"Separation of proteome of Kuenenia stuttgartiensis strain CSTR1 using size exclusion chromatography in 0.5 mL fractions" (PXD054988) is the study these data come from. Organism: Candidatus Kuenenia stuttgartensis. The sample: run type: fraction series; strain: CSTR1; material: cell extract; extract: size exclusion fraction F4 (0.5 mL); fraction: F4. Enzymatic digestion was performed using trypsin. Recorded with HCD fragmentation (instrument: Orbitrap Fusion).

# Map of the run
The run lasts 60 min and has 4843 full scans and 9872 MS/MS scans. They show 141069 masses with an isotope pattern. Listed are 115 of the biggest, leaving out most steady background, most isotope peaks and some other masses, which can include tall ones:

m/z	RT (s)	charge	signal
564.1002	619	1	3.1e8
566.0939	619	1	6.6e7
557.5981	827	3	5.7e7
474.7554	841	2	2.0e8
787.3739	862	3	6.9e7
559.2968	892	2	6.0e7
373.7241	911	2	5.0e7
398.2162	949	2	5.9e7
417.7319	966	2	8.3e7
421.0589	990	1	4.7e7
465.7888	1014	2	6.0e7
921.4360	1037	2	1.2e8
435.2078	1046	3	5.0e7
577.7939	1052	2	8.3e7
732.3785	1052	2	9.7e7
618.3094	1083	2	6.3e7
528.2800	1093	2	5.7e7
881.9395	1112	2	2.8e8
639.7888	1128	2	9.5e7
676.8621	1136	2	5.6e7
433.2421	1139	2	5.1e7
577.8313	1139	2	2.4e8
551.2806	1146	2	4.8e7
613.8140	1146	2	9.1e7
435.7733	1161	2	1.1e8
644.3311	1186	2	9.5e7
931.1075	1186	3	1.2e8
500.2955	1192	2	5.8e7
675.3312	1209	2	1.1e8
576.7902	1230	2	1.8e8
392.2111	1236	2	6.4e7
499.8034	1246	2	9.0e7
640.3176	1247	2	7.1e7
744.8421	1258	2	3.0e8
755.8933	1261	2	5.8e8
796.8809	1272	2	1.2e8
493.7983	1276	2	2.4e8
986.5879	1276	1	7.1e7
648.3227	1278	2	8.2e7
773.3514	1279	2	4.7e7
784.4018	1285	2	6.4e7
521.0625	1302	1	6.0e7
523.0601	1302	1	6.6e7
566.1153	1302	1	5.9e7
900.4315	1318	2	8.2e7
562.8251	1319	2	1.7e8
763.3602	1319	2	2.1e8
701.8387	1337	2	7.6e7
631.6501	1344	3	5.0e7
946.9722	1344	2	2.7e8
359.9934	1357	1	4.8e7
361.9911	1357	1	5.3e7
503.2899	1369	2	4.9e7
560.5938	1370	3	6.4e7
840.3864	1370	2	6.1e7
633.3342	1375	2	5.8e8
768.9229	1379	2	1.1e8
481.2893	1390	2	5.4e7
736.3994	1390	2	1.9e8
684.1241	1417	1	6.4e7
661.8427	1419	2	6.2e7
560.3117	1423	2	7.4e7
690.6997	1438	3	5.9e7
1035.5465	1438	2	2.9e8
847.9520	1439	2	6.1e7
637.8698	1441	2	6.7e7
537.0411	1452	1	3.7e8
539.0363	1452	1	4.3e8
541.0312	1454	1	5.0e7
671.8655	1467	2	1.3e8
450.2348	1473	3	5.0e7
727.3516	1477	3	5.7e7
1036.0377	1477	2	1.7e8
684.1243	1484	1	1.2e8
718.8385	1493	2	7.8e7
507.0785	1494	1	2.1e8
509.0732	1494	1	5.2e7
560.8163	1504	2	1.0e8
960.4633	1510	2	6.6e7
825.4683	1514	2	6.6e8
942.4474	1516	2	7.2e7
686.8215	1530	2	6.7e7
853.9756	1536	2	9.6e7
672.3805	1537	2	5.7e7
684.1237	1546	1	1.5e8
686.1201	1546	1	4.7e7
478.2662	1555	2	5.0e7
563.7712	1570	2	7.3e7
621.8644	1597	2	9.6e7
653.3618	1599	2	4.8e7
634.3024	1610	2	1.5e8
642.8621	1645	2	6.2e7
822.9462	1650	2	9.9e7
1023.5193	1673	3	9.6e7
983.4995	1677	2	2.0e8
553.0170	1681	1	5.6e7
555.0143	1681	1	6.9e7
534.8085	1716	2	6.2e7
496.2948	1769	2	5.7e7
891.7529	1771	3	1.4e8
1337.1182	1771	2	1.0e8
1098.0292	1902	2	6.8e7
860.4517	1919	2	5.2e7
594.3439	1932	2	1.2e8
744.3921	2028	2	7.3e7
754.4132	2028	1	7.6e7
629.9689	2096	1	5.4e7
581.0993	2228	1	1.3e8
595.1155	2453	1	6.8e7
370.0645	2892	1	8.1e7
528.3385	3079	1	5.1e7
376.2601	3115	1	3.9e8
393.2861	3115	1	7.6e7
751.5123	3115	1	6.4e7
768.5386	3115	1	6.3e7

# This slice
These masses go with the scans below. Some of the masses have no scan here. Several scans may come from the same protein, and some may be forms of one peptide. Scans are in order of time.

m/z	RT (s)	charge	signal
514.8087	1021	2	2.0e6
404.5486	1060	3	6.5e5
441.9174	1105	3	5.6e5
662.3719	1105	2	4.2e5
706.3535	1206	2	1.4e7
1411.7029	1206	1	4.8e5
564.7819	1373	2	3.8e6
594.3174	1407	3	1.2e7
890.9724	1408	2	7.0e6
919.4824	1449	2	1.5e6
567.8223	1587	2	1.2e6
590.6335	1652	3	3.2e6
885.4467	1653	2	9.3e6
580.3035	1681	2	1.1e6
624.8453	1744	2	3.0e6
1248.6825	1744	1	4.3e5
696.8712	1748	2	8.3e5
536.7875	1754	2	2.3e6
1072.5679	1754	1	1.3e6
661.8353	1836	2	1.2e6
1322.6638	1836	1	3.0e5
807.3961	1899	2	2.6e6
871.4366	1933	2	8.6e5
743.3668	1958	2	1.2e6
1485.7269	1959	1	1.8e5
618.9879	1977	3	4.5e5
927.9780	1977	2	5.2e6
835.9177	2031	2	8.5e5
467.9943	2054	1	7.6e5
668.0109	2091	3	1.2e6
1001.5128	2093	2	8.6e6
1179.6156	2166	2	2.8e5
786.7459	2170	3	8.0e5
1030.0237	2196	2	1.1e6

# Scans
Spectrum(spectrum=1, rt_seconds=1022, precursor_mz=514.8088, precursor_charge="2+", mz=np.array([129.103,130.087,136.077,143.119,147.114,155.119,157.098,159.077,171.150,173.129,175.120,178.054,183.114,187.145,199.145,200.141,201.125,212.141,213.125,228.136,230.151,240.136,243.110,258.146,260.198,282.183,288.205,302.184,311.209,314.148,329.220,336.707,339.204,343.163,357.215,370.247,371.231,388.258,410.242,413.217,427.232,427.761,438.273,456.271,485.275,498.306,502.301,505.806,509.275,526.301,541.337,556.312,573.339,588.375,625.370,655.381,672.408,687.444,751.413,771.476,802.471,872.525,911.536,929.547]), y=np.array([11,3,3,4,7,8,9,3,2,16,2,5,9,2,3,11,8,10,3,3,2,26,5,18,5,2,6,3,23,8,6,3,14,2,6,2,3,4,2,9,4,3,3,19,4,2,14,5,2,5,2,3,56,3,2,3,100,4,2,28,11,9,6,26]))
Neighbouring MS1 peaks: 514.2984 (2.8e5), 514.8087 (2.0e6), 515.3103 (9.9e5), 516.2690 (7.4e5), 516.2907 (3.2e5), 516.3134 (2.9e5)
Top candidate: VGTVVANQIK
Estimated probability: 0.99
Also possible: nothing close
Protein: Glutamate synthase (NADPH) large chain (KsCSTR_24380, Q1Q3W5, Kuenenia stuttgartiensis)
Peaks accounted for:
- a2+, 129.103
- y1-NH3+, 130.087
- y1+, 147.114
- b2+, 157.098
- internal GT, 159.077
- internal VV-CO, 171.150
- internal TV-CO, 173.129
- internal TV-H2O, 183.114
- internal VV, 199.145
- internal TV, 201.125
- a3+, 230.151
- b3-H2O+, 240.136
- internal NQ, 243.110
- b3+, 258.146
- y2+, 260.198
- internal ANQ, 314.148
- a4+, 329.220
- y6++, 336.707
- b4-H2O+, 339.204
- b4+, 357.215
- y3-H2O+, 370.247
- y3-NH3+, 371.231
- y3+, 388.258
- internal VANQ, 413.217
- internal ANQI, 427.232
- y8-H2O++, 427.761
- b5-H2O+, 438.273
- y9-H2O++, 456.271
- y4-NH3+, 485.275
- y4+, 502.301
- precursor-H2O++, 505.806
- y5-NH3+, 556.312
- y5+, 573.339
- y6-NH3+, 655.381
- y6+, 672.408
- b8-H2O+, 751.413
- y7+, 771.476
- y8+, 872.525
- y9-H2O+, 911.536
- y9+, 929.547

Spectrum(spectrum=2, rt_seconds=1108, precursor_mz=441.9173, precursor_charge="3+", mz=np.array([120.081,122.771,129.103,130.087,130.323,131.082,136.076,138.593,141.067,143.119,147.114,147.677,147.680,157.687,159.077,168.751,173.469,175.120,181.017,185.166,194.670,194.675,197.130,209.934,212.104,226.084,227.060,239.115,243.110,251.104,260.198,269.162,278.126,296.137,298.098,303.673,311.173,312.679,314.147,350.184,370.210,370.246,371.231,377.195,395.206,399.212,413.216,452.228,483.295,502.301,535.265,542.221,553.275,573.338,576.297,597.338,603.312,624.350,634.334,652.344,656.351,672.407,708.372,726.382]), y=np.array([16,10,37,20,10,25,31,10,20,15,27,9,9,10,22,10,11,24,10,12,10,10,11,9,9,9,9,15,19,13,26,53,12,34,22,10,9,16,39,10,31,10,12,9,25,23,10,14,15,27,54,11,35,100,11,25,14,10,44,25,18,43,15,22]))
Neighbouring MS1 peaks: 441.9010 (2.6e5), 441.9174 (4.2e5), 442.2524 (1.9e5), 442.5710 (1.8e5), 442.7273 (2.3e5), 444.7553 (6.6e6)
Compared with scan 1, this peptide measures about 295.13 Da heavier. The peaks in common include scan 1's y1+, y2+, y4+, y5+ and y6+. Moved by the same mass: that scan's b2+ to 452.228 (b5+ here), b3+ to 553.275 (b6+ here), b4+ to 652.344 (b7+ here).
Top candidate: ASHVGTVVANQIK
Estimated probability: 0.99
Also possible: nothing close
Protein: Glutamate synthase (NADPH) large chain (KsCSTR_24380, Q1Q3W5, Kuenenia stuttgartiensis)
Peaks accounted for:
- y1-H2O+, 129.103
- y1-NH3+, 130.087
- a2+, 131.082
- b2-H2O+, 141.067
- y1+, 147.114
- b2+, 159.077
- internal NQ, 243.110
- y2+, 260.198
- b3-H2O+, 278.126
- b3+, 296.137
- internal ANQ, 314.147
- y3-H2O+, 370.246
- y3-NH3+, 371.231
- b4-H2O+, 377.195
- b4+, 395.206
- internal VANQ, 413.216
- b5+, 452.228
- y4+, 502.301
- b6-H2O+, 535.265
- b6+, 553.275
- y5+, 573.338
- a7+, 624.350
- b7-H2O+, 634.334
- b7+, 652.344
- y6+, 672.407

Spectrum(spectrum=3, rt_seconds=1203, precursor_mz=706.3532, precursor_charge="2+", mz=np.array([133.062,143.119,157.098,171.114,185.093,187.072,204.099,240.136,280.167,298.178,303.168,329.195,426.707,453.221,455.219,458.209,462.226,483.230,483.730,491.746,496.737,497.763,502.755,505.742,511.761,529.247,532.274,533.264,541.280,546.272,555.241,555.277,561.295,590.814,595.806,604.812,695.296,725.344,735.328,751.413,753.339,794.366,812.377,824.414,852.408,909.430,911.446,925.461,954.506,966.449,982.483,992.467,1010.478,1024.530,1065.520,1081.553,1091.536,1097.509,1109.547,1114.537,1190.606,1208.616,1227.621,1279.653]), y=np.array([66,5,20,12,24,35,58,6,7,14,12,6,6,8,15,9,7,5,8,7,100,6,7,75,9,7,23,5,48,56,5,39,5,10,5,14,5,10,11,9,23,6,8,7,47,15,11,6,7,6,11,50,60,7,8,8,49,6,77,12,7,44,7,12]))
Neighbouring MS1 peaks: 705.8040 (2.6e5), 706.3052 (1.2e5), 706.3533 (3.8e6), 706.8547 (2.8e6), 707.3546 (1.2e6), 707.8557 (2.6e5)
Top candidate: SPLC(cam)ASHVGTVVAN
Estimated probability: 0.99
Also possible: nothing close
Protein: Glutamate synthase (NADPH) large chain (KsCSTR_24380, Q1Q3W5, Kuenenia stuttgartiensis)
Peaks accounted for:
- y1+, 133.062
- internal VA-CO, 143.119
- a2+, 157.098
- internal VA, 171.114
- b2+, 185.093
- y2-NH3+, 187.072
- y2+, 204.099
- b3-H2O+, 280.167
- b3+, 298.178
- y3+, 303.168
- b8++, 426.707
- b9++, 455.219
- b4+, 458.209
- b10-H2O++, 496.737
- b10++, 505.742
- b5+, 529.247
- b11-H2O++, 546.272
- b11++, 555.277
- b12-H2O++, 595.806
- b12++, 604.812
- a7+, 725.344
- b7-H2O+, 735.328
- b7+, 753.339
- a8+, 824.414
- b8+, 852.408
- b9+, 909.430
- y10+, 954.506
- a10+, 982.483
- b10-H2O+, 992.467
- b10+, 1010.478
- a11+, 1081.553
- b11-H2O+, 1091.536
- y11-NH3+, 1097.509
- b11+, 1109.547
- y11+, 1114.537
- b12-H2O+, 1190.606
- b12+, 1208.616
- y12+, 1227.621
- b13+, 1279.653

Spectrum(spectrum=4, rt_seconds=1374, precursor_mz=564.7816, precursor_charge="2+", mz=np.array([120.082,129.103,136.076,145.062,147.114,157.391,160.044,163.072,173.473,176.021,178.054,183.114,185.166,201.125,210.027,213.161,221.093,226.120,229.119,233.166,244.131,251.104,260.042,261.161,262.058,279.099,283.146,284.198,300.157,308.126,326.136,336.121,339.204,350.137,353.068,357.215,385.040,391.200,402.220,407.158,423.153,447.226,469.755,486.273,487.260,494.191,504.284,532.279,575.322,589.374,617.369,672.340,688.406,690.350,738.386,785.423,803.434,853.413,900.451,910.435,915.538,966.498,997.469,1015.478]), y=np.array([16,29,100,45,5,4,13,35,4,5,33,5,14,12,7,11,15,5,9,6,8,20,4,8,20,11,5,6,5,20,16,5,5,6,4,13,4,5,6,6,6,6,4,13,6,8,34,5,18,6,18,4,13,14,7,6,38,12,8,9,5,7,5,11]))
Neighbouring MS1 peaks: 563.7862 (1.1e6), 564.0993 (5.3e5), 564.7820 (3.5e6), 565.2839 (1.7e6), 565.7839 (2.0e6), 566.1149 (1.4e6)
Top candidate: IDKFIADYGS
Estimated probability: 0.99
Also possible: nothing close
Protein: Glutamate synthase (NADPH) large chain (KsCSTR_24380, Q1Q3W5, Kuenenia stuttgartiensis)
Peaks accounted for:
- imm(F), 120.082
- imm(Y), 136.076
- y2-H2O+, 145.062
- y2+, 163.072
- a2+, 201.125
- internal YG, 221.093
- b2+, 229.119
- internal FI-CO, 233.166
- internal DK, 244.131
- internal DY-CO, 251.104
- internal FI, 261.161
- internal DY, 279.099
- internal IAD, 300.157
- y3-H2O+, 308.126
- y3+, 326.136
- internal DYG, 336.121
- b3-H2O+, 339.204
- internal ADY, 350.137
- b3+, 357.215
- internal DKF, 391.200
- b7++, 402.220
- internal ADYG, 407.158
- y4-H2O+, 423.153
- internal FIAD, 447.226
- b4-H2O+, 486.273
- b4-NH3+, 487.260
- y5-H2O+, 494.191
- b4+, 504.284
- a5+, 589.374
- b5+, 617.369
- b6+, 688.406
- b7-H2O+, 785.423
- b7+, 803.434
- y8+, 900.451
- b8+, 966.498
- y9-H2O+, 997.469
- y9+, 1015.478

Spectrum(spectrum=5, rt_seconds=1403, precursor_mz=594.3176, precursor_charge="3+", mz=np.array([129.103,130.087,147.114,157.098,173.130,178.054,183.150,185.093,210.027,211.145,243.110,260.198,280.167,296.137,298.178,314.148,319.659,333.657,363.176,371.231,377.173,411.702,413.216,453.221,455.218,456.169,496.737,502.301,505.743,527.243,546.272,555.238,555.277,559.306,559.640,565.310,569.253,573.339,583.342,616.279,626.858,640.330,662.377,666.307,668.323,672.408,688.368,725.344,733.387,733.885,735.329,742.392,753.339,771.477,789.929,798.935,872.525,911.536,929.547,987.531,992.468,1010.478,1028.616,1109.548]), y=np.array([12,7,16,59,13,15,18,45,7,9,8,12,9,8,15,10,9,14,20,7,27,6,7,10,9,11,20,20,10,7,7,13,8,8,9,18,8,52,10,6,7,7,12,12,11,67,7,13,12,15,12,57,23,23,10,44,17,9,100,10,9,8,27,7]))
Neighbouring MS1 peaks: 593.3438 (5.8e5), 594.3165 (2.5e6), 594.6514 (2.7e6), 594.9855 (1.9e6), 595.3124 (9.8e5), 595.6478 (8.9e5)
Relative to scan 3, the neutral mass is about 369.24 Da heavier. The peaks in common include that scan's b2+, b3+, b7+, b9++, b10+, b10++, b11+ and b11++. Moved by the same mass: that scan's y1+ to 502.301 (y4+ here), y2+ to 573.339 (y5+ here), y3+ to 672.408 (y6+ here).
Top candidate: SPLC(cam)ASHVGTVVANQIK
Estimated probability: 0.99
Also possible: nothing close
Protein: Glutamate synthase (NADPH) large chain (KsCSTR_24380, Q1Q3W5, Kuenenia stuttgartiensis)
Peaks accounted for:
- y1-H2O+, 129.103
- y1-NH3+, 130.087
- y1+, 147.114
- a2+, 157.098
- internal PL-CO, 183.150
- b2+, 185.093
- internal PL, 211.145
- internal NQ, 243.110
- y2+, 260.198
- b3-H2O+, 280.167
- internal ASH, 296.137
- b3+, 298.178
- internal ANQ, 314.148
- y3-NH3+, 371.231
- b7++, 377.173
- internal VANQ, 413.216
- b9++, 455.218
- internal C(cam)ASH, 456.169
- b10-H2O++, 496.737
- y4+, 502.301
- b10++, 505.743
- b11-H2O++, 546.272
- b11++, 555.277
- y16+++, 565.310
- y5+, 573.339
- y11++, 583.342
- b6+, 616.279
- y12++, 626.858
- b13++, 640.330
- y13++, 662.377
- internal PLC(cam)ASH, 666.307
- y6+, 672.408
- a7+, 725.344
- y14-H2O++, 733.387
- y14-NH3++, 733.885
- b7-H2O+, 735.329
- y14++, 742.392
- b7+, 753.339
- y7+, 771.477
- y15-H2O++, 789.929
- y15++, 798.935
- y8+, 872.525
- y9-H2O+, 911.536
- y9+, 929.547
- b10-H2O+, 992.468
- b10+, 1010.478
- y10+, 1028.616
- b11+, 1109.548

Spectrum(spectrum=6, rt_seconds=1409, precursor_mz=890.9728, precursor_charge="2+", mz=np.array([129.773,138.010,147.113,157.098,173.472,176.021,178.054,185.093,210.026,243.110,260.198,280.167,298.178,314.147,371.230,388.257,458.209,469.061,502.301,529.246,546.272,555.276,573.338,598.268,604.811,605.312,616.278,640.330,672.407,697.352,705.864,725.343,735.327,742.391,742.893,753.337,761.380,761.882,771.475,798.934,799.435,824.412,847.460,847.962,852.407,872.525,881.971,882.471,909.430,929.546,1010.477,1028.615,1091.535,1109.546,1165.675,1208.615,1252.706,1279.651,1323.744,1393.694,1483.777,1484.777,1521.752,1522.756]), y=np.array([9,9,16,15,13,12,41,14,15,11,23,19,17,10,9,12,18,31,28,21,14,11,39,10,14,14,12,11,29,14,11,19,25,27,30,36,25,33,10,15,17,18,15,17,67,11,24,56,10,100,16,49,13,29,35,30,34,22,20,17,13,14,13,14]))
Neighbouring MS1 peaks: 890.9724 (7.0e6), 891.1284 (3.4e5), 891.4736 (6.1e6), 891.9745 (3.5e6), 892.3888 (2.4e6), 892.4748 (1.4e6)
Same neutral mass as scan 5, at another charge and at about the same time. Recurring here: scan 5's y5+, y6+, y7+, y8+, y9+, y10+, y14++ and y15++.
Top candidate: SPLC(cam)ASHVGTVVANQIK
Estimated probability: 0.99
Also possible: nothing close
Protein: Glutamate synthase (NADPH) large chain (KsCSTR_24380, Q1Q3W5, Kuenenia stuttgartiensis)
Peaks accounted for:
- y1+, 147.113
- a2+, 157.098
- b2+, 185.093
- internal NQ, 243.110
- y2+, 260.198
- b3-H2O+, 280.167
- b3+, 298.178
- internal ANQ, 314.147
- y3-NH3+, 371.230
- y3+, 388.257
- b4+, 458.209
- y4+, 502.301
- b5+, 529.246
- b11-H2O++, 546.272
- b11++, 555.276
- y5+, 573.338
- b6-H2O+, 598.268
- b12++, 604.811
- b12++ isotope, 605.312
- b6+, 616.278
- b13++, 640.330
- y6+, 672.407
- b14++, 697.352
- a7+, 725.343
- b7-H2O+, 735.327
- y14++, 742.391
- y14++ isotope, 742.893
- b7+, 753.337
- b15++, 761.380
- b15++ isotope, 761.882
- y7+, 771.475
- y15++, 798.934
- y15++ isotope, 799.435
- a8+, 824.412
- y16++, 847.460
- y16++ isotope, 847.962
- b8+, 852.407
- y8+, 872.525
- precursor-H2O++, 881.971
- precursor-NH3++, 882.471
- b9+, 909.430
- y9+, 929.546
- b10+, 1010.477
- y10+, 1028.615
- b11-H2O+, 1091.535
- b11+, 1109.546
- y11+, 1165.675
- b12+, 1208.615
- y12+, 1252.706
- b13+, 1279.651
- y13+, 1323.744
- b14+, 1393.694
- y14+, 1483.777
- y14+ isotope, 1484.777
- b15+, 1521.752
- b15+ isotope, 1522.756

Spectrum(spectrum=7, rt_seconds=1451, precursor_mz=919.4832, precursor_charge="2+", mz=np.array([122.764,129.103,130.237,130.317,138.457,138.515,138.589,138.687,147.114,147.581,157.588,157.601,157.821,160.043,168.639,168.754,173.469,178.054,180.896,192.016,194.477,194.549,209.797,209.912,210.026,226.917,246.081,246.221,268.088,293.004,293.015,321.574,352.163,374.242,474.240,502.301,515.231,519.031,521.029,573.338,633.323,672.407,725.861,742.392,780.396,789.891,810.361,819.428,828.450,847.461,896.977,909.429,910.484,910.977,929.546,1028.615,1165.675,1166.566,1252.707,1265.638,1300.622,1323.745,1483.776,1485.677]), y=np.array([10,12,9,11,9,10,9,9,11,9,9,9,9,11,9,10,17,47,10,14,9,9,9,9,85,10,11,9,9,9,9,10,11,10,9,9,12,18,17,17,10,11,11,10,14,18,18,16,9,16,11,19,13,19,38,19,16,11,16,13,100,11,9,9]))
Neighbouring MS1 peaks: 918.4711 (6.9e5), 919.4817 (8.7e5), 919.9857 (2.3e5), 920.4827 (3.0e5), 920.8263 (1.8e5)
Relative to scan 6, the neutral mass is about 57.02 Da heavier. Recurring here: scan 6's y9+, y10+, y11+, y12+, y13+, y14+, y14++ and y16++. Moved by the same mass: that scan's b4+ to 515.231, b7+ to 810.361, b8+ to 909.429, b11+ to 1166.566, b12+ to 1265.638.
Top candidate: (cam)-SPLC(cam)ASHVGTVVANQIK
Estimated probability: 0.80
Also possible: something unlisted (prob. 0.20)
Protein: Glutamate synthase (NADPH) large chain (KsCSTR_24380, Q1Q3W5, Kuenenia stuttgartiensis), if the peptide is right
Peaks accounted for:
- y1-H2O+, 129.103
- y1+, 147.114
- y4+, 502.301
- b4+, 515.231
- y5+, 573.338
- b12++, 633.323
- y6+, 672.407
- b14++, 725.861
- y14++, 742.392
- b15++, 789.891
- b7+, 810.361
- y16++, 847.461
- b8+, 909.429
- precursor-H2O++, 910.484
- precursor-NH3++, 910.977
- y9+, 929.546
- y10+, 1028.615
- y11+, 1165.675
- b11+, 1166.566
- y12+, 1252.707
- b12+, 1265.638
- y13+, 1323.745
- y14+, 1483.776

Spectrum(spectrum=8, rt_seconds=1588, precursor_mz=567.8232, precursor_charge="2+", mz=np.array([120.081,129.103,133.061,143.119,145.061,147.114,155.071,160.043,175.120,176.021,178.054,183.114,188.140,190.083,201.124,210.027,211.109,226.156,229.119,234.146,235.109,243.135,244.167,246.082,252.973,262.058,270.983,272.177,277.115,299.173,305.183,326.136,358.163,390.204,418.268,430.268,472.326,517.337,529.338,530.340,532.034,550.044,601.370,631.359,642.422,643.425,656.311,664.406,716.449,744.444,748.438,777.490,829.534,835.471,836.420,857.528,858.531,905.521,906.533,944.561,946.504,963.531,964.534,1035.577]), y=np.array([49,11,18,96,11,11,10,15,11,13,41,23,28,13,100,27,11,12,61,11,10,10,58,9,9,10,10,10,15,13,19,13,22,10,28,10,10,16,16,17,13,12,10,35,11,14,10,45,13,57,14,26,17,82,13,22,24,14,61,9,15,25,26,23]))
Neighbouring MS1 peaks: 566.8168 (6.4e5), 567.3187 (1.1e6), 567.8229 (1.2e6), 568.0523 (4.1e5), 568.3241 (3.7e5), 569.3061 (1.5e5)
Top candidate: VEEIFVLASK
Estimated probability: 0.99
Also possible: nothing close
Protein: Glutamate synthase (NADPH) large chain (KsCSTR_24380, Q1Q3W5, Kuenenia stuttgartiensis)
Peaks accounted for:
- imm(F), 120.081
- y1-H2O+, 129.103
- y1+, 147.114
- a2+, 201.124
- b2-H2O+, 211.109
- b2+, 229.119
- y2+, 234.146
- y3+, 305.183
- b3+, 358.163
- internal EIF, 390.204
- y4+, 418.268
- y5+, 517.337
- y6+, 664.406
- y7+, 777.490
- y8+, 906.533
- y9+, 1035.577

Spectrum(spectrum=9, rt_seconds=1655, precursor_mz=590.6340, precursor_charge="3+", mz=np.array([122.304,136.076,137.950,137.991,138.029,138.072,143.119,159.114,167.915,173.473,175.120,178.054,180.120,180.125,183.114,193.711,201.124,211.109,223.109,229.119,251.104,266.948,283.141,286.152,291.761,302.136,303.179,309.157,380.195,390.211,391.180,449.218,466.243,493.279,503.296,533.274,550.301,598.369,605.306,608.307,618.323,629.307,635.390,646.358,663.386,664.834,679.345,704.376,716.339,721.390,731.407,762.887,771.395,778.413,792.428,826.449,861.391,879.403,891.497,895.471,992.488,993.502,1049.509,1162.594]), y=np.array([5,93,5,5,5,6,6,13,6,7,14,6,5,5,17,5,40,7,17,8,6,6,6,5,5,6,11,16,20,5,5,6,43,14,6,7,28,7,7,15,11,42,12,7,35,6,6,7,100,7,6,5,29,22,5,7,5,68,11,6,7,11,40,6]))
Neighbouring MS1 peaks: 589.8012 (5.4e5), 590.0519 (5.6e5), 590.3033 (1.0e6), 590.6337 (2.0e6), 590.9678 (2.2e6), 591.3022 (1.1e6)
Top candidate: EVPPNALGLYSYYQR
Estimated probability: 0.99
Also possible: nothing close
Protein: Glutamate synthase (NADPH) large chain (KsCSTR_24380, Q1Q3W5, Kuenenia stuttgartiensis)
Peaks accounted for:
- imm(Y), 136.076
- y1+, 175.120
- a2+, 201.124
- b2-H2O+, 211.109
- internal YS-CO, 223.109
- b2+, 229.119
- internal YS, 251.104
- internal PNA, 283.141
- y2-NH3+, 286.152
- y2+, 303.179
- internal PPN, 309.157
- internal PPNA, 380.195
- y3-NH3+, 449.218
- y3+, 466.243
- internal PPNAL, 493.279
- internal PPNALG, 550.301
- b6+, 608.307
- y4+, 629.307
- y5+, 716.339
- b7+, 721.390
- y13-NH3++, 762.887
- y13++, 771.395
- b8+, 778.413
- y6-H2O+, 861.391
- y6+, 879.403
- b9+, 891.497
- y7+, 992.488
- y8+, 1049.509
- y9+, 1162.594

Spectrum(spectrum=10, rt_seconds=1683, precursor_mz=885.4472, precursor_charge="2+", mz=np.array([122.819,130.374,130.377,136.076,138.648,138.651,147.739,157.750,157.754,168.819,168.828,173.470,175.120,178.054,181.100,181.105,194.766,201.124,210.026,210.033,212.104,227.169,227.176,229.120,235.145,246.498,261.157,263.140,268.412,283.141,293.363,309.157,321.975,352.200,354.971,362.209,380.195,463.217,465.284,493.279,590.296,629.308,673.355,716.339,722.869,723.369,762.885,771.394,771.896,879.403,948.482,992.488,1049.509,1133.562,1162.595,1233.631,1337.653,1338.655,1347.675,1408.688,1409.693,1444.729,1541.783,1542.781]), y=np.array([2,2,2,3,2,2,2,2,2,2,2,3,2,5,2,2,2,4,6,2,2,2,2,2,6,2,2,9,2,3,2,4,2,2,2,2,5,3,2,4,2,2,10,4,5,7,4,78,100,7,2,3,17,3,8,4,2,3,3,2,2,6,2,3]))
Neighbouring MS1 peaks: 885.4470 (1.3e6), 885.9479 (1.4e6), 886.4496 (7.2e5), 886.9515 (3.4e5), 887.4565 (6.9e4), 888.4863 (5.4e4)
The same neutral mass as scan 9, in a different charge state and at about the same time. The peaks in common include scan 9's y1+, y4+, y5+, y6+, y7+, y8+, y9+ and y13++.
Top candidate: EVPPNALGLYSYYQR
Estimated probability: 0.99
Also possible: nothing close
Protein: Glutamate synthase (NADPH) large chain (KsCSTR_24380, Q1Q3W5, Kuenenia stuttgartiensis)
Peaks accounted for:
- imm(Y), 136.076
- y1+, 175.120
- a2+, 201.124
- internal PN, 212.104
- b2+, 229.120
- internal PNA, 283.141
- internal PPN, 309.157
- internal PPNA, 380.195
- internal PPNAL, 493.279
- b6-H2O+, 590.296
- y4+, 629.308
- y5+, 716.339
- y12++, 722.869
- y12++ isotope, 723.369
- y13-NH3++, 762.885
- y13++, 771.394
- y13++ isotope, 771.896
- y6+, 879.403
- y7+, 992.488
- y8+, 1049.509
- y9+, 1162.595
- y10+, 1233.631
- y11+, 1347.675
- y12+, 1444.729
- y13+, 1541.783
- y13+ isotope, 1542.781

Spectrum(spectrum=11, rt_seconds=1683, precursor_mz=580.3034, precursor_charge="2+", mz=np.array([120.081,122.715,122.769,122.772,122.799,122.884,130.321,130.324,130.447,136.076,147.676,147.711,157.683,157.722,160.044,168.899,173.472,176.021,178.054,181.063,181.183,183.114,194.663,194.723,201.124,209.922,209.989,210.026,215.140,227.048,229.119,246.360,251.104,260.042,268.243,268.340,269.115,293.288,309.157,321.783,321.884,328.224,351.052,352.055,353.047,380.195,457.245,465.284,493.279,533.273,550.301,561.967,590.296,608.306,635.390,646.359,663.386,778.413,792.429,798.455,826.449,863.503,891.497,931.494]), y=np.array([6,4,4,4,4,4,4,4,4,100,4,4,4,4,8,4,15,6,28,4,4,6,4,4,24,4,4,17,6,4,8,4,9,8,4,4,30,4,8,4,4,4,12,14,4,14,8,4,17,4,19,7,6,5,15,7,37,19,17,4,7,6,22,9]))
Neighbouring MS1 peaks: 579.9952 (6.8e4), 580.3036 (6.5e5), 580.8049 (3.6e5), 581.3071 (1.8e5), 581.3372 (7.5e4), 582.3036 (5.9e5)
Against scan 10, this peptide measures about 610.29 Da lighter. Recurring here: that scan's b2+. Shifted by that mass: scan 10's y6+ to 269.115 (y2+ here), y13+ to 931.494 (y9+ here).
Top candidate: EVPPNALGLYS
Estimated probability: 0.50
Also possible: something unlisted (prob. 0.50)
Protein: Glutamate synthase (NADPH) large chain (KsCSTR_24380, Q1Q3W5, Kuenenia stuttgartiensis), if the peptide is right
Peaks accounted for:
- imm(Y), 136.076
- a2+, 201.124
- b2+, 229.119
- y2-H2O+, 251.104
- y2+, 269.115
- internal PPN, 309.157
- internal PPNA, 380.195
- internal PPNAL, 493.279
- internal PPNALG, 550.301
- b6-H2O+, 590.296
- b6+, 608.306
- b8+, 778.413
- a9+, 863.503
- b9+, 891.497
- y9+, 931.494

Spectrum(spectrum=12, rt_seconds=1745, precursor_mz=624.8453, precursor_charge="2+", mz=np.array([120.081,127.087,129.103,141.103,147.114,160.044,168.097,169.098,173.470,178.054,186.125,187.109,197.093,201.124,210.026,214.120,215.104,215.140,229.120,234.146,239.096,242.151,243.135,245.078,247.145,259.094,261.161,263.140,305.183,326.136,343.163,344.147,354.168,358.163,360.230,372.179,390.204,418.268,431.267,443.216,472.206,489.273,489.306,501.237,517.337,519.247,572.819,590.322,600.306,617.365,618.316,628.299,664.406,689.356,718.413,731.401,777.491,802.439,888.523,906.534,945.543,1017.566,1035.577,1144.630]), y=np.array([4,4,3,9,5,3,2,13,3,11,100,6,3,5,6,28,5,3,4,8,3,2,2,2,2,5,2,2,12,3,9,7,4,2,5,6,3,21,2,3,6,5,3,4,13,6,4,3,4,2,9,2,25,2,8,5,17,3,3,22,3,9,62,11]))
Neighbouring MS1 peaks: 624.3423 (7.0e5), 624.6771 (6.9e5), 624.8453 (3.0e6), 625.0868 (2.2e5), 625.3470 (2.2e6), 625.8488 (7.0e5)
Compared with scan 8, the neutral mass is about 114.04 Da heavier. Recurring here: that scan's y2+, y3+, y4+, y5+, y6+, y7+, y8+ and y9+. Moved by the same mass: scan 8's b2+ to 343.163 (b3+ here), b3+ to 472.206 (b4+ here).
Top candidate: NVEEIFVLASK
Estimated probability: 0.99
Also possible: nothing close
Protein: Glutamate synthase (NADPH) large chain (KsCSTR_24380, Q1Q3W5, Kuenenia stuttgartiensis)
Peaks accounted for:
- imm(F), 120.081
- y1-H2O+, 129.103
- y1+, 147.114
- a2+, 186.125
- b2-NH3+, 197.093
- internal VE-CO, 201.124
- b2+, 214.120
- internal EI-CO, 215.140
- internal VE, 229.120
- y2+, 234.146
- internal EI, 243.135
- internal FV, 247.145
- internal EE, 259.094
- internal IF, 261.161
- y3+, 305.183
- b3-NH3+, 326.136
- b3+, 343.163
- internal EEI-H2O, 354.168
- internal VEE, 358.163
- internal IFV, 360.230
- internal EEI, 372.179
- internal EIF, 390.204
- y4+, 418.268
- internal FVLA, 431.267
- b4+, 472.206
- internal EIFV, 489.273
- y5+, 517.337
- internal EEIF, 519.247
- y6+, 664.406
- y7+, 777.491
- y8-H2O+, 888.523
- y8+, 906.534
- y9-H2O+, 1017.566
- y9+, 1035.577

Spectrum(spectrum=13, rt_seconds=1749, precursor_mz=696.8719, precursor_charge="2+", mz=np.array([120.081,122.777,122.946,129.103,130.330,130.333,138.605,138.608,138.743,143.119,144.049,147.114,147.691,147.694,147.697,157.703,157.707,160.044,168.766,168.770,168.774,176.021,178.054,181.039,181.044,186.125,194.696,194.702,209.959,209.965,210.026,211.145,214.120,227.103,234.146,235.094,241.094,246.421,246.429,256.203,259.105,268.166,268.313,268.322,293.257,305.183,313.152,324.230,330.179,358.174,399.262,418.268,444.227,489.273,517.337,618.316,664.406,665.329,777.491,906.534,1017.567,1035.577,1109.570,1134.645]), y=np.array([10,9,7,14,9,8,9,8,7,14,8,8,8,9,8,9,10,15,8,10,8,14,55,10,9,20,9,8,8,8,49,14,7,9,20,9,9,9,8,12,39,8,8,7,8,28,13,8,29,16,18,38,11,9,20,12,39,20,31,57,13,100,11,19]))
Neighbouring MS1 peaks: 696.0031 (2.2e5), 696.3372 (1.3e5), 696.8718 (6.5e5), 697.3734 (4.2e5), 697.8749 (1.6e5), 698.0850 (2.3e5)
Against scan 12, this peptide measures about 144.05 Da heavier. The peaks in common include scan 12's y2+, y3+, y4+, y5+, y6+, y7+, y8+ and y9+. Shifted by that mass: scan 12's b2+ to 358.174 (b4+ here).
Top candidate: GSNVEEIFVLASK
Estimated probability: 0.99
Also possible: nothing close
Protein: Glutamate synthase (NADPH) large chain (KsCSTR_24380, Q1Q3W5, Kuenenia stuttgartiensis)
Peaks accounted for:
- imm(F), 120.081
- y1-H2O+, 129.103
- y1+, 147.114
- internal NV-CO, 186.125
- internal NV, 214.120
- y2+, 234.146
- b3-H2O+, 241.094
- b3+, 259.105
- y3+, 305.183
- a4+, 330.179
- b4+, 358.174
- y4+, 418.268
- internal EIFV, 489.273
- y5+, 517.337
- y6+, 664.406
- y7+, 777.491
- y8+, 906.534
- y9-H2O+, 1017.567
- y9+, 1035.577
- y10+, 1134.645

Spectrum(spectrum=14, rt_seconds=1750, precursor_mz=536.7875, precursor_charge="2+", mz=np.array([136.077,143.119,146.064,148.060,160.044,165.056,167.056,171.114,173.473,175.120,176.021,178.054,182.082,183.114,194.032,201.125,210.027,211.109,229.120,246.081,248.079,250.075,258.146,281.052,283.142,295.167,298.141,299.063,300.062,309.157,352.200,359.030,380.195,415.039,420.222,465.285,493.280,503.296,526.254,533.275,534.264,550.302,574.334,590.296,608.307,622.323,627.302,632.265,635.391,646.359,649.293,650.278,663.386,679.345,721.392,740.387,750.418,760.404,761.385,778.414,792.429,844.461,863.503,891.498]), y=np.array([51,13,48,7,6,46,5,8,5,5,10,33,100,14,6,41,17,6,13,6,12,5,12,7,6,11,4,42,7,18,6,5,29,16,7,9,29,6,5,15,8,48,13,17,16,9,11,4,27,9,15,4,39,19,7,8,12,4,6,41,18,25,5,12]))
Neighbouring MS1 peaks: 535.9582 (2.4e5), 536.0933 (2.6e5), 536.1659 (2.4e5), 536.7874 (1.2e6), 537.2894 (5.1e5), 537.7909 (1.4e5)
Relative to scan 10, this peptide measures about 697.32 Da lighter. The peaks in common include scan 10's b2+. Shifted by that mass: that scan's y6+ to 182.082 (y1+ here), y7+ to 295.167 (y2+ here), y13+ to 844.461 (y8+ here).
Top candidate: EVPPNALGLY
Estimated probability: 0.99
Also possible: nothing close
Protein: Glutamate synthase (NADPH) large chain (KsCSTR_24380, Q1Q3W5, Kuenenia stuttgartiensis)
Peaks accounted for:
- imm(Y), 136.077
- y1+, 182.082
- a2+, 201.125
- b2-H2O+, 211.109
- b2+, 229.120
- internal PNA, 283.142
- y2+, 295.167
- internal PPN, 309.157
- internal PPNA, 380.195
- internal PPNAL, 493.280
- internal PPNALG, 550.302
- b6-H2O+, 590.296
- b6+, 608.307
- b7+, 721.392
- a8+, 750.418
- b8-H2O+, 760.404
- b8-NH3+, 761.385
- b8+, 778.414
- y8+, 844.461
- a9+, 863.503
- b9+, 891.498

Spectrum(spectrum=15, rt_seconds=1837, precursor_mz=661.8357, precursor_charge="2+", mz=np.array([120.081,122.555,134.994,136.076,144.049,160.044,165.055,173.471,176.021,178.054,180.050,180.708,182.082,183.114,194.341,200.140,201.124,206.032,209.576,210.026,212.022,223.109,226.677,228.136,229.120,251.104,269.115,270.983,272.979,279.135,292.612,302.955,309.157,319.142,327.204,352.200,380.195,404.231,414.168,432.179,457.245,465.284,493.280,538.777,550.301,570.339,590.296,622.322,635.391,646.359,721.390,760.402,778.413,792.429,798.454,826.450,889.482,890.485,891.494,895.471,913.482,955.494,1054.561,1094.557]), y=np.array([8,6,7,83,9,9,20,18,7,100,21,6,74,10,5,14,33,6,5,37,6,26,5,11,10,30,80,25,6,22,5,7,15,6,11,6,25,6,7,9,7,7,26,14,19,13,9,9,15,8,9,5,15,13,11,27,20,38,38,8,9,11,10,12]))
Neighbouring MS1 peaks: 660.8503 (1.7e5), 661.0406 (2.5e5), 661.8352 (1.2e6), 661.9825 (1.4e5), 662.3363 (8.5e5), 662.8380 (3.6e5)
Relative to scan 14, the neutral mass is about 250.10 Da heavier. Shared peaks include scan 14's b2+, b7+, b8+, b9+ and y1+. Shifted by that mass: scan 14's y8+ to 1094.557 (y10+ here).
Top candidate: EVPPNALGLYSY
Estimated probability: 0.99
Also possible: nothing close
Protein: Glutamate synthase (NADPH) large chain (KsCSTR_24380, Q1Q3W5, Kuenenia stuttgartiensis)
Peaks accounted for:
- imm(Y), 136.076
- y1+, 182.082
- a2+, 201.124
- b2+, 229.120
- y2-H2O+, 251.104
- y2+, 269.115
- internal PPN, 309.157
- internal PPNA, 380.195
- y3-H2O+, 414.168
- y3+, 432.179
- internal PPNAL, 493.280
- internal PPNALG, 550.301
- b6-H2O+, 590.296
- b7+, 721.390
- b8-H2O+, 760.402
- b8+, 778.413
- b9+, 891.494
- b10+, 1054.561
- y10+, 1094.557

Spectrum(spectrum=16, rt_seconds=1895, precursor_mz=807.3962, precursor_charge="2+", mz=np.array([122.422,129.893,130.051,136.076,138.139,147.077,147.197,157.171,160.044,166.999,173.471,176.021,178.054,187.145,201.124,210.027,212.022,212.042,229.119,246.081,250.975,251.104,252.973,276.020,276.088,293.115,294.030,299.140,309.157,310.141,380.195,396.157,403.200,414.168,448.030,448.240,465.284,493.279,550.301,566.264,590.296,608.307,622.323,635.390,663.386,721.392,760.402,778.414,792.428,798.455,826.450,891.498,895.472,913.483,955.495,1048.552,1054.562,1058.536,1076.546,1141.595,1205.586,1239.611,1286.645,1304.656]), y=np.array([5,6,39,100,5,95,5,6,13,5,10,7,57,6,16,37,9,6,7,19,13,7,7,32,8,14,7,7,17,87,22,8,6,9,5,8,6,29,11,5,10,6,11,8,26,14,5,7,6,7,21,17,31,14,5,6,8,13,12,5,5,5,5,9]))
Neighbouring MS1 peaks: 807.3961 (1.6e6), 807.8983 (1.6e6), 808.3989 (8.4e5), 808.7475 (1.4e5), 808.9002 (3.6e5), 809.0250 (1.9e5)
Compared with scan 9, the neutral mass is about 156.10 Da lighter. Recurring here: that scan's b2+, b6+, b7+, b8+ and b9+. Shifted by that mass: scan 9's y2+ to 147.077 (y1+ here), y3+ to 310.141 (y2+ here).
Top candidate: EVPPNALGLYSYYQ
Estimated probability: 0.99
Also possible: nothing close
Protein: Glutamate synthase (NADPH) large chain (KsCSTR_24380, Q1Q3W5, Kuenenia stuttgartiensis)
Peaks accounted for:
- y1-NH3+, 130.051
- imm(Y), 136.076
- y1+, 147.077
- a2+, 201.124
- b2+, 229.119
- internal YS, 251.104
- y2-NH3+, 293.115
- internal PPN, 309.157
- y2+, 310.141
- internal PPNA, 380.195
- internal YSY-H2O, 396.157
- internal YSY, 414.168
- internal PPNAL, 493.279
- internal PPNALG, 550.301
- b6-H2O+, 590.296
- b6+, 608.307
- b7+, 721.392
- b8-H2O+, 760.402
- b8+, 778.414
- b9+, 891.498
- b10+, 1054.562
- b11+, 1141.595
- b12-H2O+, 1286.645
- b12+, 1304.656

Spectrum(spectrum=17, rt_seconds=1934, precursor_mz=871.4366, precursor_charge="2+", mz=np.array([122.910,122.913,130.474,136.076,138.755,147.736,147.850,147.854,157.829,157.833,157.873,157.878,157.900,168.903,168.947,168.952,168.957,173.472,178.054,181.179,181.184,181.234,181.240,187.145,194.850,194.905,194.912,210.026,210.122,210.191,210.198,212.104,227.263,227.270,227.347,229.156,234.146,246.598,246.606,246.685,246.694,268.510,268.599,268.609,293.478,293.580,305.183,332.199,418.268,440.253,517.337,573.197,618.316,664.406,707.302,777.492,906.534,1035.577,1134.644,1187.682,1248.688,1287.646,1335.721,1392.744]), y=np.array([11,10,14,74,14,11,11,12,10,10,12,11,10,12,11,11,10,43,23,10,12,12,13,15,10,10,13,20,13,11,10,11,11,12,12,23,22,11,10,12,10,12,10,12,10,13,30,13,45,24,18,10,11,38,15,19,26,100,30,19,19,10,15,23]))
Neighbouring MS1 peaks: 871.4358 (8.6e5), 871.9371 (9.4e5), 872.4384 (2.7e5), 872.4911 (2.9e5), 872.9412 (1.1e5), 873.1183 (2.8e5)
Relative to scan 13, this peptide measures about 349.13 Da heavier. The peaks in common include scan 13's y3+, y4+, y5+, y6+, y7+, y8+, y9+ and y10+. Moved by the same mass: that scan's b4+ to 707.302 (b7+ here).
Top candidate: ADYGSNVEEIFVLASK
Estimated probability: 0.99
Also possible: nothing close
Protein: Glutamate synthase (NADPH) large chain (KsCSTR_24380, Q1Q3W5, Kuenenia stuttgartiensis)
Peaks accounted for:
- imm(Y), 136.076
- y2+, 234.146
- y3+, 305.183
- y4+, 418.268
- y5+, 517.337
- y6+, 664.406
- b7+, 707.302
- y7+, 777.492
- y8+, 906.534
- y9+, 1035.577
- y10+, 1134.644
- y11+, 1248.688
- y12+, 1335.721
- y13+, 1392.744

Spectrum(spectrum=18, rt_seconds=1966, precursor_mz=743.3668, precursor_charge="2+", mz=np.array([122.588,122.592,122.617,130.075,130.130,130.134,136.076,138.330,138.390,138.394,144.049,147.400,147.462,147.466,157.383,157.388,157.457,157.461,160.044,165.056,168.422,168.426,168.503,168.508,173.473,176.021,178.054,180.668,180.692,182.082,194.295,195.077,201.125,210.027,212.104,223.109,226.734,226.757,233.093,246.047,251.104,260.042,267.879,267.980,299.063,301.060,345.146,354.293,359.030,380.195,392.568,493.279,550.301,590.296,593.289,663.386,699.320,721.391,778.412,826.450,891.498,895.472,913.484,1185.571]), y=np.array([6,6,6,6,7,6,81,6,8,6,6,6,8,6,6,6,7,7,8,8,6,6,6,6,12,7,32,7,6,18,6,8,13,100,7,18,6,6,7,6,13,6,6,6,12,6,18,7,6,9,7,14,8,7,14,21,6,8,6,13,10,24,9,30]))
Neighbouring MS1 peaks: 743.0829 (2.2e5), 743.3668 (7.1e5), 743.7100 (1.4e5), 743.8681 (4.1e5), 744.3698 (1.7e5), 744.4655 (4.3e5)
Against scan 16, the neutral mass is about 128.06 Da lighter. Recurring here: that scan's b7+, b8+ and b9+. Moved by the same mass: that scan's y2+ to 182.082 (y1+ here).
Top candidate: EVPPNALGLYSYY
Estimated probability: 0.90
Also possible: nothing close
Protein: Glutamate synthase (NADPH) large chain (KsCSTR_24380, Q1Q3W5, Kuenenia stuttgartiensis)
Peaks accounted for:
- imm(Y), 136.076
- y1+, 182.082
- a2+, 201.125
- y2+, 345.146
- internal PPNA, 380.195
- internal PPNAL, 493.279
- internal PPNALG, 550.301
- b6-H2O+, 590.296
- b7+, 721.391
- b8+, 778.412
- b9+, 891.498

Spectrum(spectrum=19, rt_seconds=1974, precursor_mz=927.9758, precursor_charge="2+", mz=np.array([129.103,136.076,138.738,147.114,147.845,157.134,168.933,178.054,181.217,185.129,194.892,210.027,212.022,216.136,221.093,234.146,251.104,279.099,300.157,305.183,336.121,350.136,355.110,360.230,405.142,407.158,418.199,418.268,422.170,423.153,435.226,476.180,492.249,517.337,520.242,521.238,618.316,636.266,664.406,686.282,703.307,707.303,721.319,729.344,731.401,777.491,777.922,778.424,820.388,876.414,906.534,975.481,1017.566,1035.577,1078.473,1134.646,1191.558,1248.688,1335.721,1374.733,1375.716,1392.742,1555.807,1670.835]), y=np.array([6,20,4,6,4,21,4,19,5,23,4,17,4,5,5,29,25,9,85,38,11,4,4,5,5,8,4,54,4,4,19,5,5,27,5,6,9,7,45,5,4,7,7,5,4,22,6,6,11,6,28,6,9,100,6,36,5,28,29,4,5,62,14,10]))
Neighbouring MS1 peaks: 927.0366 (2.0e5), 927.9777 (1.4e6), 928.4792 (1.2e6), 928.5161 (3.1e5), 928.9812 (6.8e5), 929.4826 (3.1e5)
Relative to scan 17, this peptide measures about 113.08 Da heavier. Recurring here: scan 17's y6+, y7+, y8+, y9+, y10+, y11+, y12+ and y13+. Moved by the same mass: that scan's b7+ to 820.388 (b8+ here).
Top candidate: IADYGSNVEEIFVLASK
Estimated probability: 0.99
Also possible: nothing close
Protein: Glutamate synthase (NADPH) large chain (KsCSTR_24380, Q1Q3W5, Kuenenia stuttgartiensis)
Peaks accounted for:
- y1-H2O+, 129.103
- imm(Y), 136.076
- y1+, 147.114
- a2+, 157.134
- b2+, 185.129
- y2-H2O+, 216.136
- internal YG, 221.093
- y2+, 234.146
- internal DY-CO, 251.104
- internal DY, 279.099
- b3+, 300.157
- y3+, 305.183
- internal DYG, 336.121
- internal ADY, 350.136
- internal IFV, 360.230
- internal ADYG, 407.158
- y4+, 418.268
- internal YGSN, 422.170
- internal DYGS, 423.153
- a5+, 492.249
- y5+, 517.337
- b5+, 520.242
- y6+, 664.406
- b7-H2O+, 703.307
- b7+, 721.319
- y7+, 777.491
- b8+, 820.388
- y8+, 906.534
- y9-H2O+, 1017.566
- y9+, 1035.577
- b10+, 1078.473
- y10+, 1134.646
- b11+, 1191.558
- y11+, 1248.688
- y12+, 1335.721
- y13-H2O+, 1374.733
- y13-NH3+, 1375.716
- y13+, 1392.742
- y14+, 1555.807
- y15+, 1670.835

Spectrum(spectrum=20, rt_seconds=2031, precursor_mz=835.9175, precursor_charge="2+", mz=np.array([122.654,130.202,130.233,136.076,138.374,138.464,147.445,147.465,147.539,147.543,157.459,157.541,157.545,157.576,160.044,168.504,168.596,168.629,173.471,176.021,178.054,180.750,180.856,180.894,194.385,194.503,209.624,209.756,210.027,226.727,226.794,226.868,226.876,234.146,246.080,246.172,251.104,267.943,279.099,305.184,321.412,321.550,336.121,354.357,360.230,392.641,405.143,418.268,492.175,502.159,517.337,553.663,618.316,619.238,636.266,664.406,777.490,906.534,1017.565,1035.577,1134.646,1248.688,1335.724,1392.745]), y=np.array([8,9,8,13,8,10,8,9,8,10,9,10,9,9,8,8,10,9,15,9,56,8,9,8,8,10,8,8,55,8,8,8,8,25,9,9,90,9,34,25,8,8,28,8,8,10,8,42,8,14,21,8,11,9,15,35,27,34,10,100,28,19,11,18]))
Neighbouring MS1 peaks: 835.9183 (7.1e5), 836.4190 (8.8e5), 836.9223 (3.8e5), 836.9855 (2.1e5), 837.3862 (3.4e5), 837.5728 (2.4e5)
Relative to scan 17, this peptide measures about 71.04 Da lighter. Recurring here: scan 17's y6+, y7+, y8+, y9+, y10+, y11+, y12+ and y13+. Shifted by that mass: scan 17's b7+ to 636.266 (b6+ here).
Top candidate: DYGSNVEEIFVLASK
Estimated probability: 0.99
Also possible: nothing close
Protein: Glutamate synthase (NADPH) large chain (KsCSTR_24380, Q1Q3W5, Kuenenia stuttgartiensis)
Peaks accounted for:
- imm(Y), 136.076
- y2+, 234.146
- a2+, 251.104
- b2+, 279.099
- y3+, 305.184
- b3+, 336.121
- internal IFV, 360.230
- b4-H2O+, 405.143
- y4+, 418.268
- y5+, 517.337
- b6-NH3+, 619.238
- b6+, 636.266
- y6+, 664.406
- y7+, 777.490
- y8+, 906.534
- y9-H2O+, 1017.565
- y9+, 1035.577
- y10+, 1134.646
- y11+, 1248.688
- y12+, 1335.724
- y13+, 1392.745

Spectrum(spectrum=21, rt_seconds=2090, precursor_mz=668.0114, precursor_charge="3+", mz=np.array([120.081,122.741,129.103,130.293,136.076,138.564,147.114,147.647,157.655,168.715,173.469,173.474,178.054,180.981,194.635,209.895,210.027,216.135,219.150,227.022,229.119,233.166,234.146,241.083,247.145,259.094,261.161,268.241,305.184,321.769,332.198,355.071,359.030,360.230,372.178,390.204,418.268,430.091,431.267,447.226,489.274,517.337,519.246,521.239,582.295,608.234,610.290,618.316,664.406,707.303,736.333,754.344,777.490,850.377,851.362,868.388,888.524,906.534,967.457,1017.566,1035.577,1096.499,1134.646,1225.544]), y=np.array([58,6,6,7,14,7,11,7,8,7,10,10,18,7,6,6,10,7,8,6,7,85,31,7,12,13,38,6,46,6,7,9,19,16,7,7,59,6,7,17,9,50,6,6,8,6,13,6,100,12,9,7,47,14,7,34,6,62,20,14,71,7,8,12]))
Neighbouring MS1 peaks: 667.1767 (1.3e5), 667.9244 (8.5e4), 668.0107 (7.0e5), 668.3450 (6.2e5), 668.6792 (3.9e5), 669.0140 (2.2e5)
Relative to scan 19, this peptide measures about 147.08 Da heavier. Recurring here: scan 19's y3+, y4+, y5+, y6+, y7+, y8+, y9+ and y10+. Shifted by that mass: that scan's b2+ to 332.198 (b3+ here), b3+ to 447.226 (b4+ here), b7+ to 868.388 (b8+ here), b8+ to 967.457 (b9+ here), b10+ to 1225.544 (b11+ here).
Top candidate: FIADYGSNVEEIFVLASK
Estimated probability: 0.99
Also possible: nothing close
Protein: Glutamate synthase (NADPH) large chain (KsCSTR_24380, Q1Q3W5, Kuenenia stuttgartiensis)
Peaks accounted for:
- imm(F), 120.081
- y1-H2O+, 129.103
- imm(Y), 136.076
- y1+, 147.114
- y2-H2O+, 216.135
- internal FV-CO, 219.150
- internal VE, 229.119
- a2+, 233.166
- y2+, 234.146
- internal EE-H2O, 241.083
- internal FV, 247.145
- internal EE, 259.094
- b2+, 261.161
- y3+, 305.184
- b3+, 332.198
- internal IFV, 360.230
- internal EEI, 372.178
- internal EIF, 390.204
- y4+, 418.268
- internal FVLA, 431.267
- b4+, 447.226
- internal EIFV, 489.274
- y5+, 517.337
- internal EEIF, 519.246
- a5+, 582.295
- b5+, 610.290
- y6+, 664.406
- b7-H2O+, 736.333
- b7+, 754.344
- y7+, 777.490
- b8-H2O+, 850.377
- b8-NH3+, 851.362
- b8+, 868.388
- y8-H2O+, 888.524
- y8+, 906.534
- b9+, 967.457
- y9-H2O+, 1017.566
- y9+, 1035.577
- b10+, 1096.499
- y10+, 1134.646
- b11+, 1225.544

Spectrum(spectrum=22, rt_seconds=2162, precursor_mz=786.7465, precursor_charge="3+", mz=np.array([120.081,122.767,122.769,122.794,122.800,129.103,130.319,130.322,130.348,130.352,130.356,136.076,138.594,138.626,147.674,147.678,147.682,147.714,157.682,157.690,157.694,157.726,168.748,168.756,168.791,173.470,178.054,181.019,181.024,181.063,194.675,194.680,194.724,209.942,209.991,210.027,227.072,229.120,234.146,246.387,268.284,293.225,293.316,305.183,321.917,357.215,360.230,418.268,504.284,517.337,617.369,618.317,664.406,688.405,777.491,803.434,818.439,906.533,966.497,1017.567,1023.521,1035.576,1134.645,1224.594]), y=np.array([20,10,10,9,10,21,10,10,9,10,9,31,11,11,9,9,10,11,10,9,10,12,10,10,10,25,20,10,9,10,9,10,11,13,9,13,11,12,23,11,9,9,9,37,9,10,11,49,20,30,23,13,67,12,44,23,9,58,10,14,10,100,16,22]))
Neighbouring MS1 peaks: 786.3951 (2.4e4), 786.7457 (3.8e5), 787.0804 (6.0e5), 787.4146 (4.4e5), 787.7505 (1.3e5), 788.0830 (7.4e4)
Relative to scan 21, this peptide measures about 356.21 Da heavier. Shared peaks include that scan's y3+, y4+, y5+, y6+, y7+, y8+, y9+ and y10+. Moved by the same mass: scan 21's b2+ to 617.369 (b5+ here), b3+ to 688.405 (b6+ here), b4+ to 803.434 (b7+ here), b5+ to 966.497 (b8+ here), b8+ to 1224.594 (b11+ here).
Top candidate: IDKFIADYGSNVEEIFVLASK
Estimated probability: 0.99
Also possible: nothing close
Protein: Glutamate synthase (NADPH) large chain (KsCSTR_24380, Q1Q3W5, Kuenenia stuttgartiensis)
Peaks accounted for:
- imm(F), 120.081
- y1-H2O+, 129.103
- imm(Y), 136.076
- b2+, 229.120
- y2+, 234.146
- y3+, 305.183
- b3+, 357.215
- internal IFV, 360.230
- y4+, 418.268
- b4+, 504.284
- y5+, 517.337
- b5+, 617.369
- y6+, 664.406
- b6+, 688.405
- y7+, 777.491
- b7+, 803.434
- y8+, 906.533
- b8+, 966.497
- y9-H2O+, 1017.567
- b9+, 1023.521
- y9+, 1035.576
- y10+, 1134.645
- b11+, 1224.594

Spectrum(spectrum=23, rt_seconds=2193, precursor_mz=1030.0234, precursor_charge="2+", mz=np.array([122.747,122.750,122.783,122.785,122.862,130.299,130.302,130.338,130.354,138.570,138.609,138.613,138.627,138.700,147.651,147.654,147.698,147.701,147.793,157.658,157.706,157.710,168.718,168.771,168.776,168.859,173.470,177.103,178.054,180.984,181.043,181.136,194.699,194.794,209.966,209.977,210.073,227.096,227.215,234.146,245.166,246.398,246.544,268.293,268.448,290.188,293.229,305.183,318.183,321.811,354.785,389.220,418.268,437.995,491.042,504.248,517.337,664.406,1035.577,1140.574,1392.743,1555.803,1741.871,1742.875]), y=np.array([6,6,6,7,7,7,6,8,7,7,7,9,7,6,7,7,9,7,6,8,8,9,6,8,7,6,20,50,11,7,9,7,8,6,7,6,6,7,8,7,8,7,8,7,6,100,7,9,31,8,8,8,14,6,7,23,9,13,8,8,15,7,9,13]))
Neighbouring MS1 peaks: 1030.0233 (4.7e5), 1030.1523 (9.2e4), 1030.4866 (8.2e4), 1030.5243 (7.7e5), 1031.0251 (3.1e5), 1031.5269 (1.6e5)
Against scan 21, this peptide measures about 57.02 Da heavier. The peaks in common include that scan's y2+, y3+, y4+, y5+, y6+ and y9+. Moved by the same mass: scan 21's b2+ to 318.183, b3+ to 389.220, b4+ to 504.248.
Top candidate: (cam)-FIADYGSNVEEIFVLASK
Estimated probability: 0.70
Also possible: something unlisted (prob. 0.30)
Protein: Glutamate synthase (NADPH) large chain (KsCSTR_24380, Q1Q3W5, Kuenenia stuttgartiensis), if the peptide is right
Peaks accounted for:
- a1+, 177.103
- y2+, 234.146
- a2+, 290.188
- y3+, 305.183
- b2+, 318.183
- b3+, 389.220
- y4+, 418.268
- b4+, 504.248
- y5+, 517.337
- y6+, 664.406
- y9+, 1035.577
- y13+, 1392.743
- y14+, 1555.803
- y16+, 1741.871
- y16+ isotope, 1742.875

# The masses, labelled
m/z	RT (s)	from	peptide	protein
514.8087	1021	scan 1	VGTVVANQIK	Glutamate synthase (NADPH) large chain (Q1Q3W5)
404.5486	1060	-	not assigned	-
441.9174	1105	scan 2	ASHVGTVVANQIK	Glutamate synthase (NADPH) large chain (Q1Q3W5)
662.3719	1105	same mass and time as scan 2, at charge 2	ASHVGTVVANQIK	Glutamate synthase (NADPH) large chain (Q1Q3W5)
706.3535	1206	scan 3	SPLC(cam)ASHVGTVVAN	Glutamate synthase (NADPH) large chain (Q1Q3W5)
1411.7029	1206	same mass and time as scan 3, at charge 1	SPLC(cam)ASHVGTVVAN	Glutamate synthase (NADPH) large chain (Q1Q3W5)
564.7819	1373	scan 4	IDKFIADYGS	Glutamate synthase (NADPH) large chain (Q1Q3W5)
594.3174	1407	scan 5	SPLC(cam)ASHVGTVVANQIK	Glutamate synthase (NADPH) large chain (Q1Q3W5)
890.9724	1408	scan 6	SPLC(cam)ASHVGTVVANQIK	Glutamate synthase (NADPH) large chain (Q1Q3W5)
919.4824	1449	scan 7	(cam)-SPLC(cam)ASHVGTVVANQIK (uncertain)	Glutamate synthase (NADPH) large chain (Q1Q3W5), if the peptide is right
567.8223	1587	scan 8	VEEIFVLASK	Glutamate synthase (NADPH) large chain (Q1Q3W5)
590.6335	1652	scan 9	EVPPNALGLYSYYQR	Glutamate synthase (NADPH) large chain (Q1Q3W5)
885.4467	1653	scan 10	EVPPNALGLYSYYQR	Glutamate synthase (NADPH) large chain (Q1Q3W5)
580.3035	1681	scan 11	EVPPNALGLYS (uncertain)	Glutamate synthase (NADPH) large chain (Q1Q3W5), if the peptide is right
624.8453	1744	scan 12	NVEEIFVLASK	Glutamate synthase (NADPH) large chain (Q1Q3W5)
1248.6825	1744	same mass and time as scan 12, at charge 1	NVEEIFVLASK	Glutamate synthase (NADPH) large chain (Q1Q3W5)
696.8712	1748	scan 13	GSNVEEIFVLASK	Glutamate synthase (NADPH) large chain (Q1Q3W5)
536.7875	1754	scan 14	EVPPNALGLY	Glutamate synthase (NADPH) large chain (Q1Q3W5)
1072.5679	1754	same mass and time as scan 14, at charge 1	EVPPNALGLY	Glutamate synthase (NADPH) large chain (Q1Q3W5)
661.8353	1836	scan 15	EVPPNALGLYSY	Glutamate synthase (NADPH) large chain (Q1Q3W5)
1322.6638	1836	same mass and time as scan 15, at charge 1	EVPPNALGLYSY	Glutamate synthase (NADPH) large chain (Q1Q3W5)
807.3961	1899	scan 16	EVPPNALGLYSYYQ	Glutamate synthase (NADPH) large chain (Q1Q3W5)
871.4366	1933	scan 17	ADYGSNVEEIFVLASK	Glutamate synthase (NADPH) large chain (Q1Q3W5)
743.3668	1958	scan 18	EVPPNALGLYSYY	Glutamate synthase (NADPH) large chain (Q1Q3W5)
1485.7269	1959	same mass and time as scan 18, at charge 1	EVPPNALGLYSYY	Glutamate synthase (NADPH) large chain (Q1Q3W5)
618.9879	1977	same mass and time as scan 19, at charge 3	IADYGSNVEEIFVLASK	Glutamate synthase (NADPH) large chain (Q1Q3W5)
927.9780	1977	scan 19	IADYGSNVEEIFVLASK	Glutamate synthase (NADPH) large chain (Q1Q3W5)
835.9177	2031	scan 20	DYGSNVEEIFVLASK	Glutamate synthase (NADPH) large chain (Q1Q3W5)
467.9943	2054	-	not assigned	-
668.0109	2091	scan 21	FIADYGSNVEEIFVLASK	Glutamate synthase (NADPH) large chain (Q1Q3W5)
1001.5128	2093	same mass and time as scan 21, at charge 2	FIADYGSNVEEIFVLASK	Glutamate synthase (NADPH) large chain (Q1Q3W5)
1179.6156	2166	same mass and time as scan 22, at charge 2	IDKFIADYGSNVEEIFVLASK	Glutamate synthase (NADPH) large chain (Q1Q3W5)
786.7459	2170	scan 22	IDKFIADYGSNVEEIFVLASK	Glutamate synthase (NADPH) large chain (Q1Q3W5)
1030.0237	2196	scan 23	(cam)-FIADYGSNVEEIFVLASK (uncertain)	Glutamate synthase (NADPH) large chain (Q1Q3W5), if the peptide is right

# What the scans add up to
- Scans 1, 2, 3, 4, 5, 6, 8, 9, 10, 12, 13, 14, 15, 16, 17, 18, 19, 20, 21 and 22: 18 peptides of Glutamate synthase (NADPH) large chain (KsCSTR_24380, Q1Q3W5, Kuenenia stuttgartiensis). These scans cover residues 405-421, 425-445 and 456-470 of its 579 residues. Scans 7, 11 and 23 may belong here too.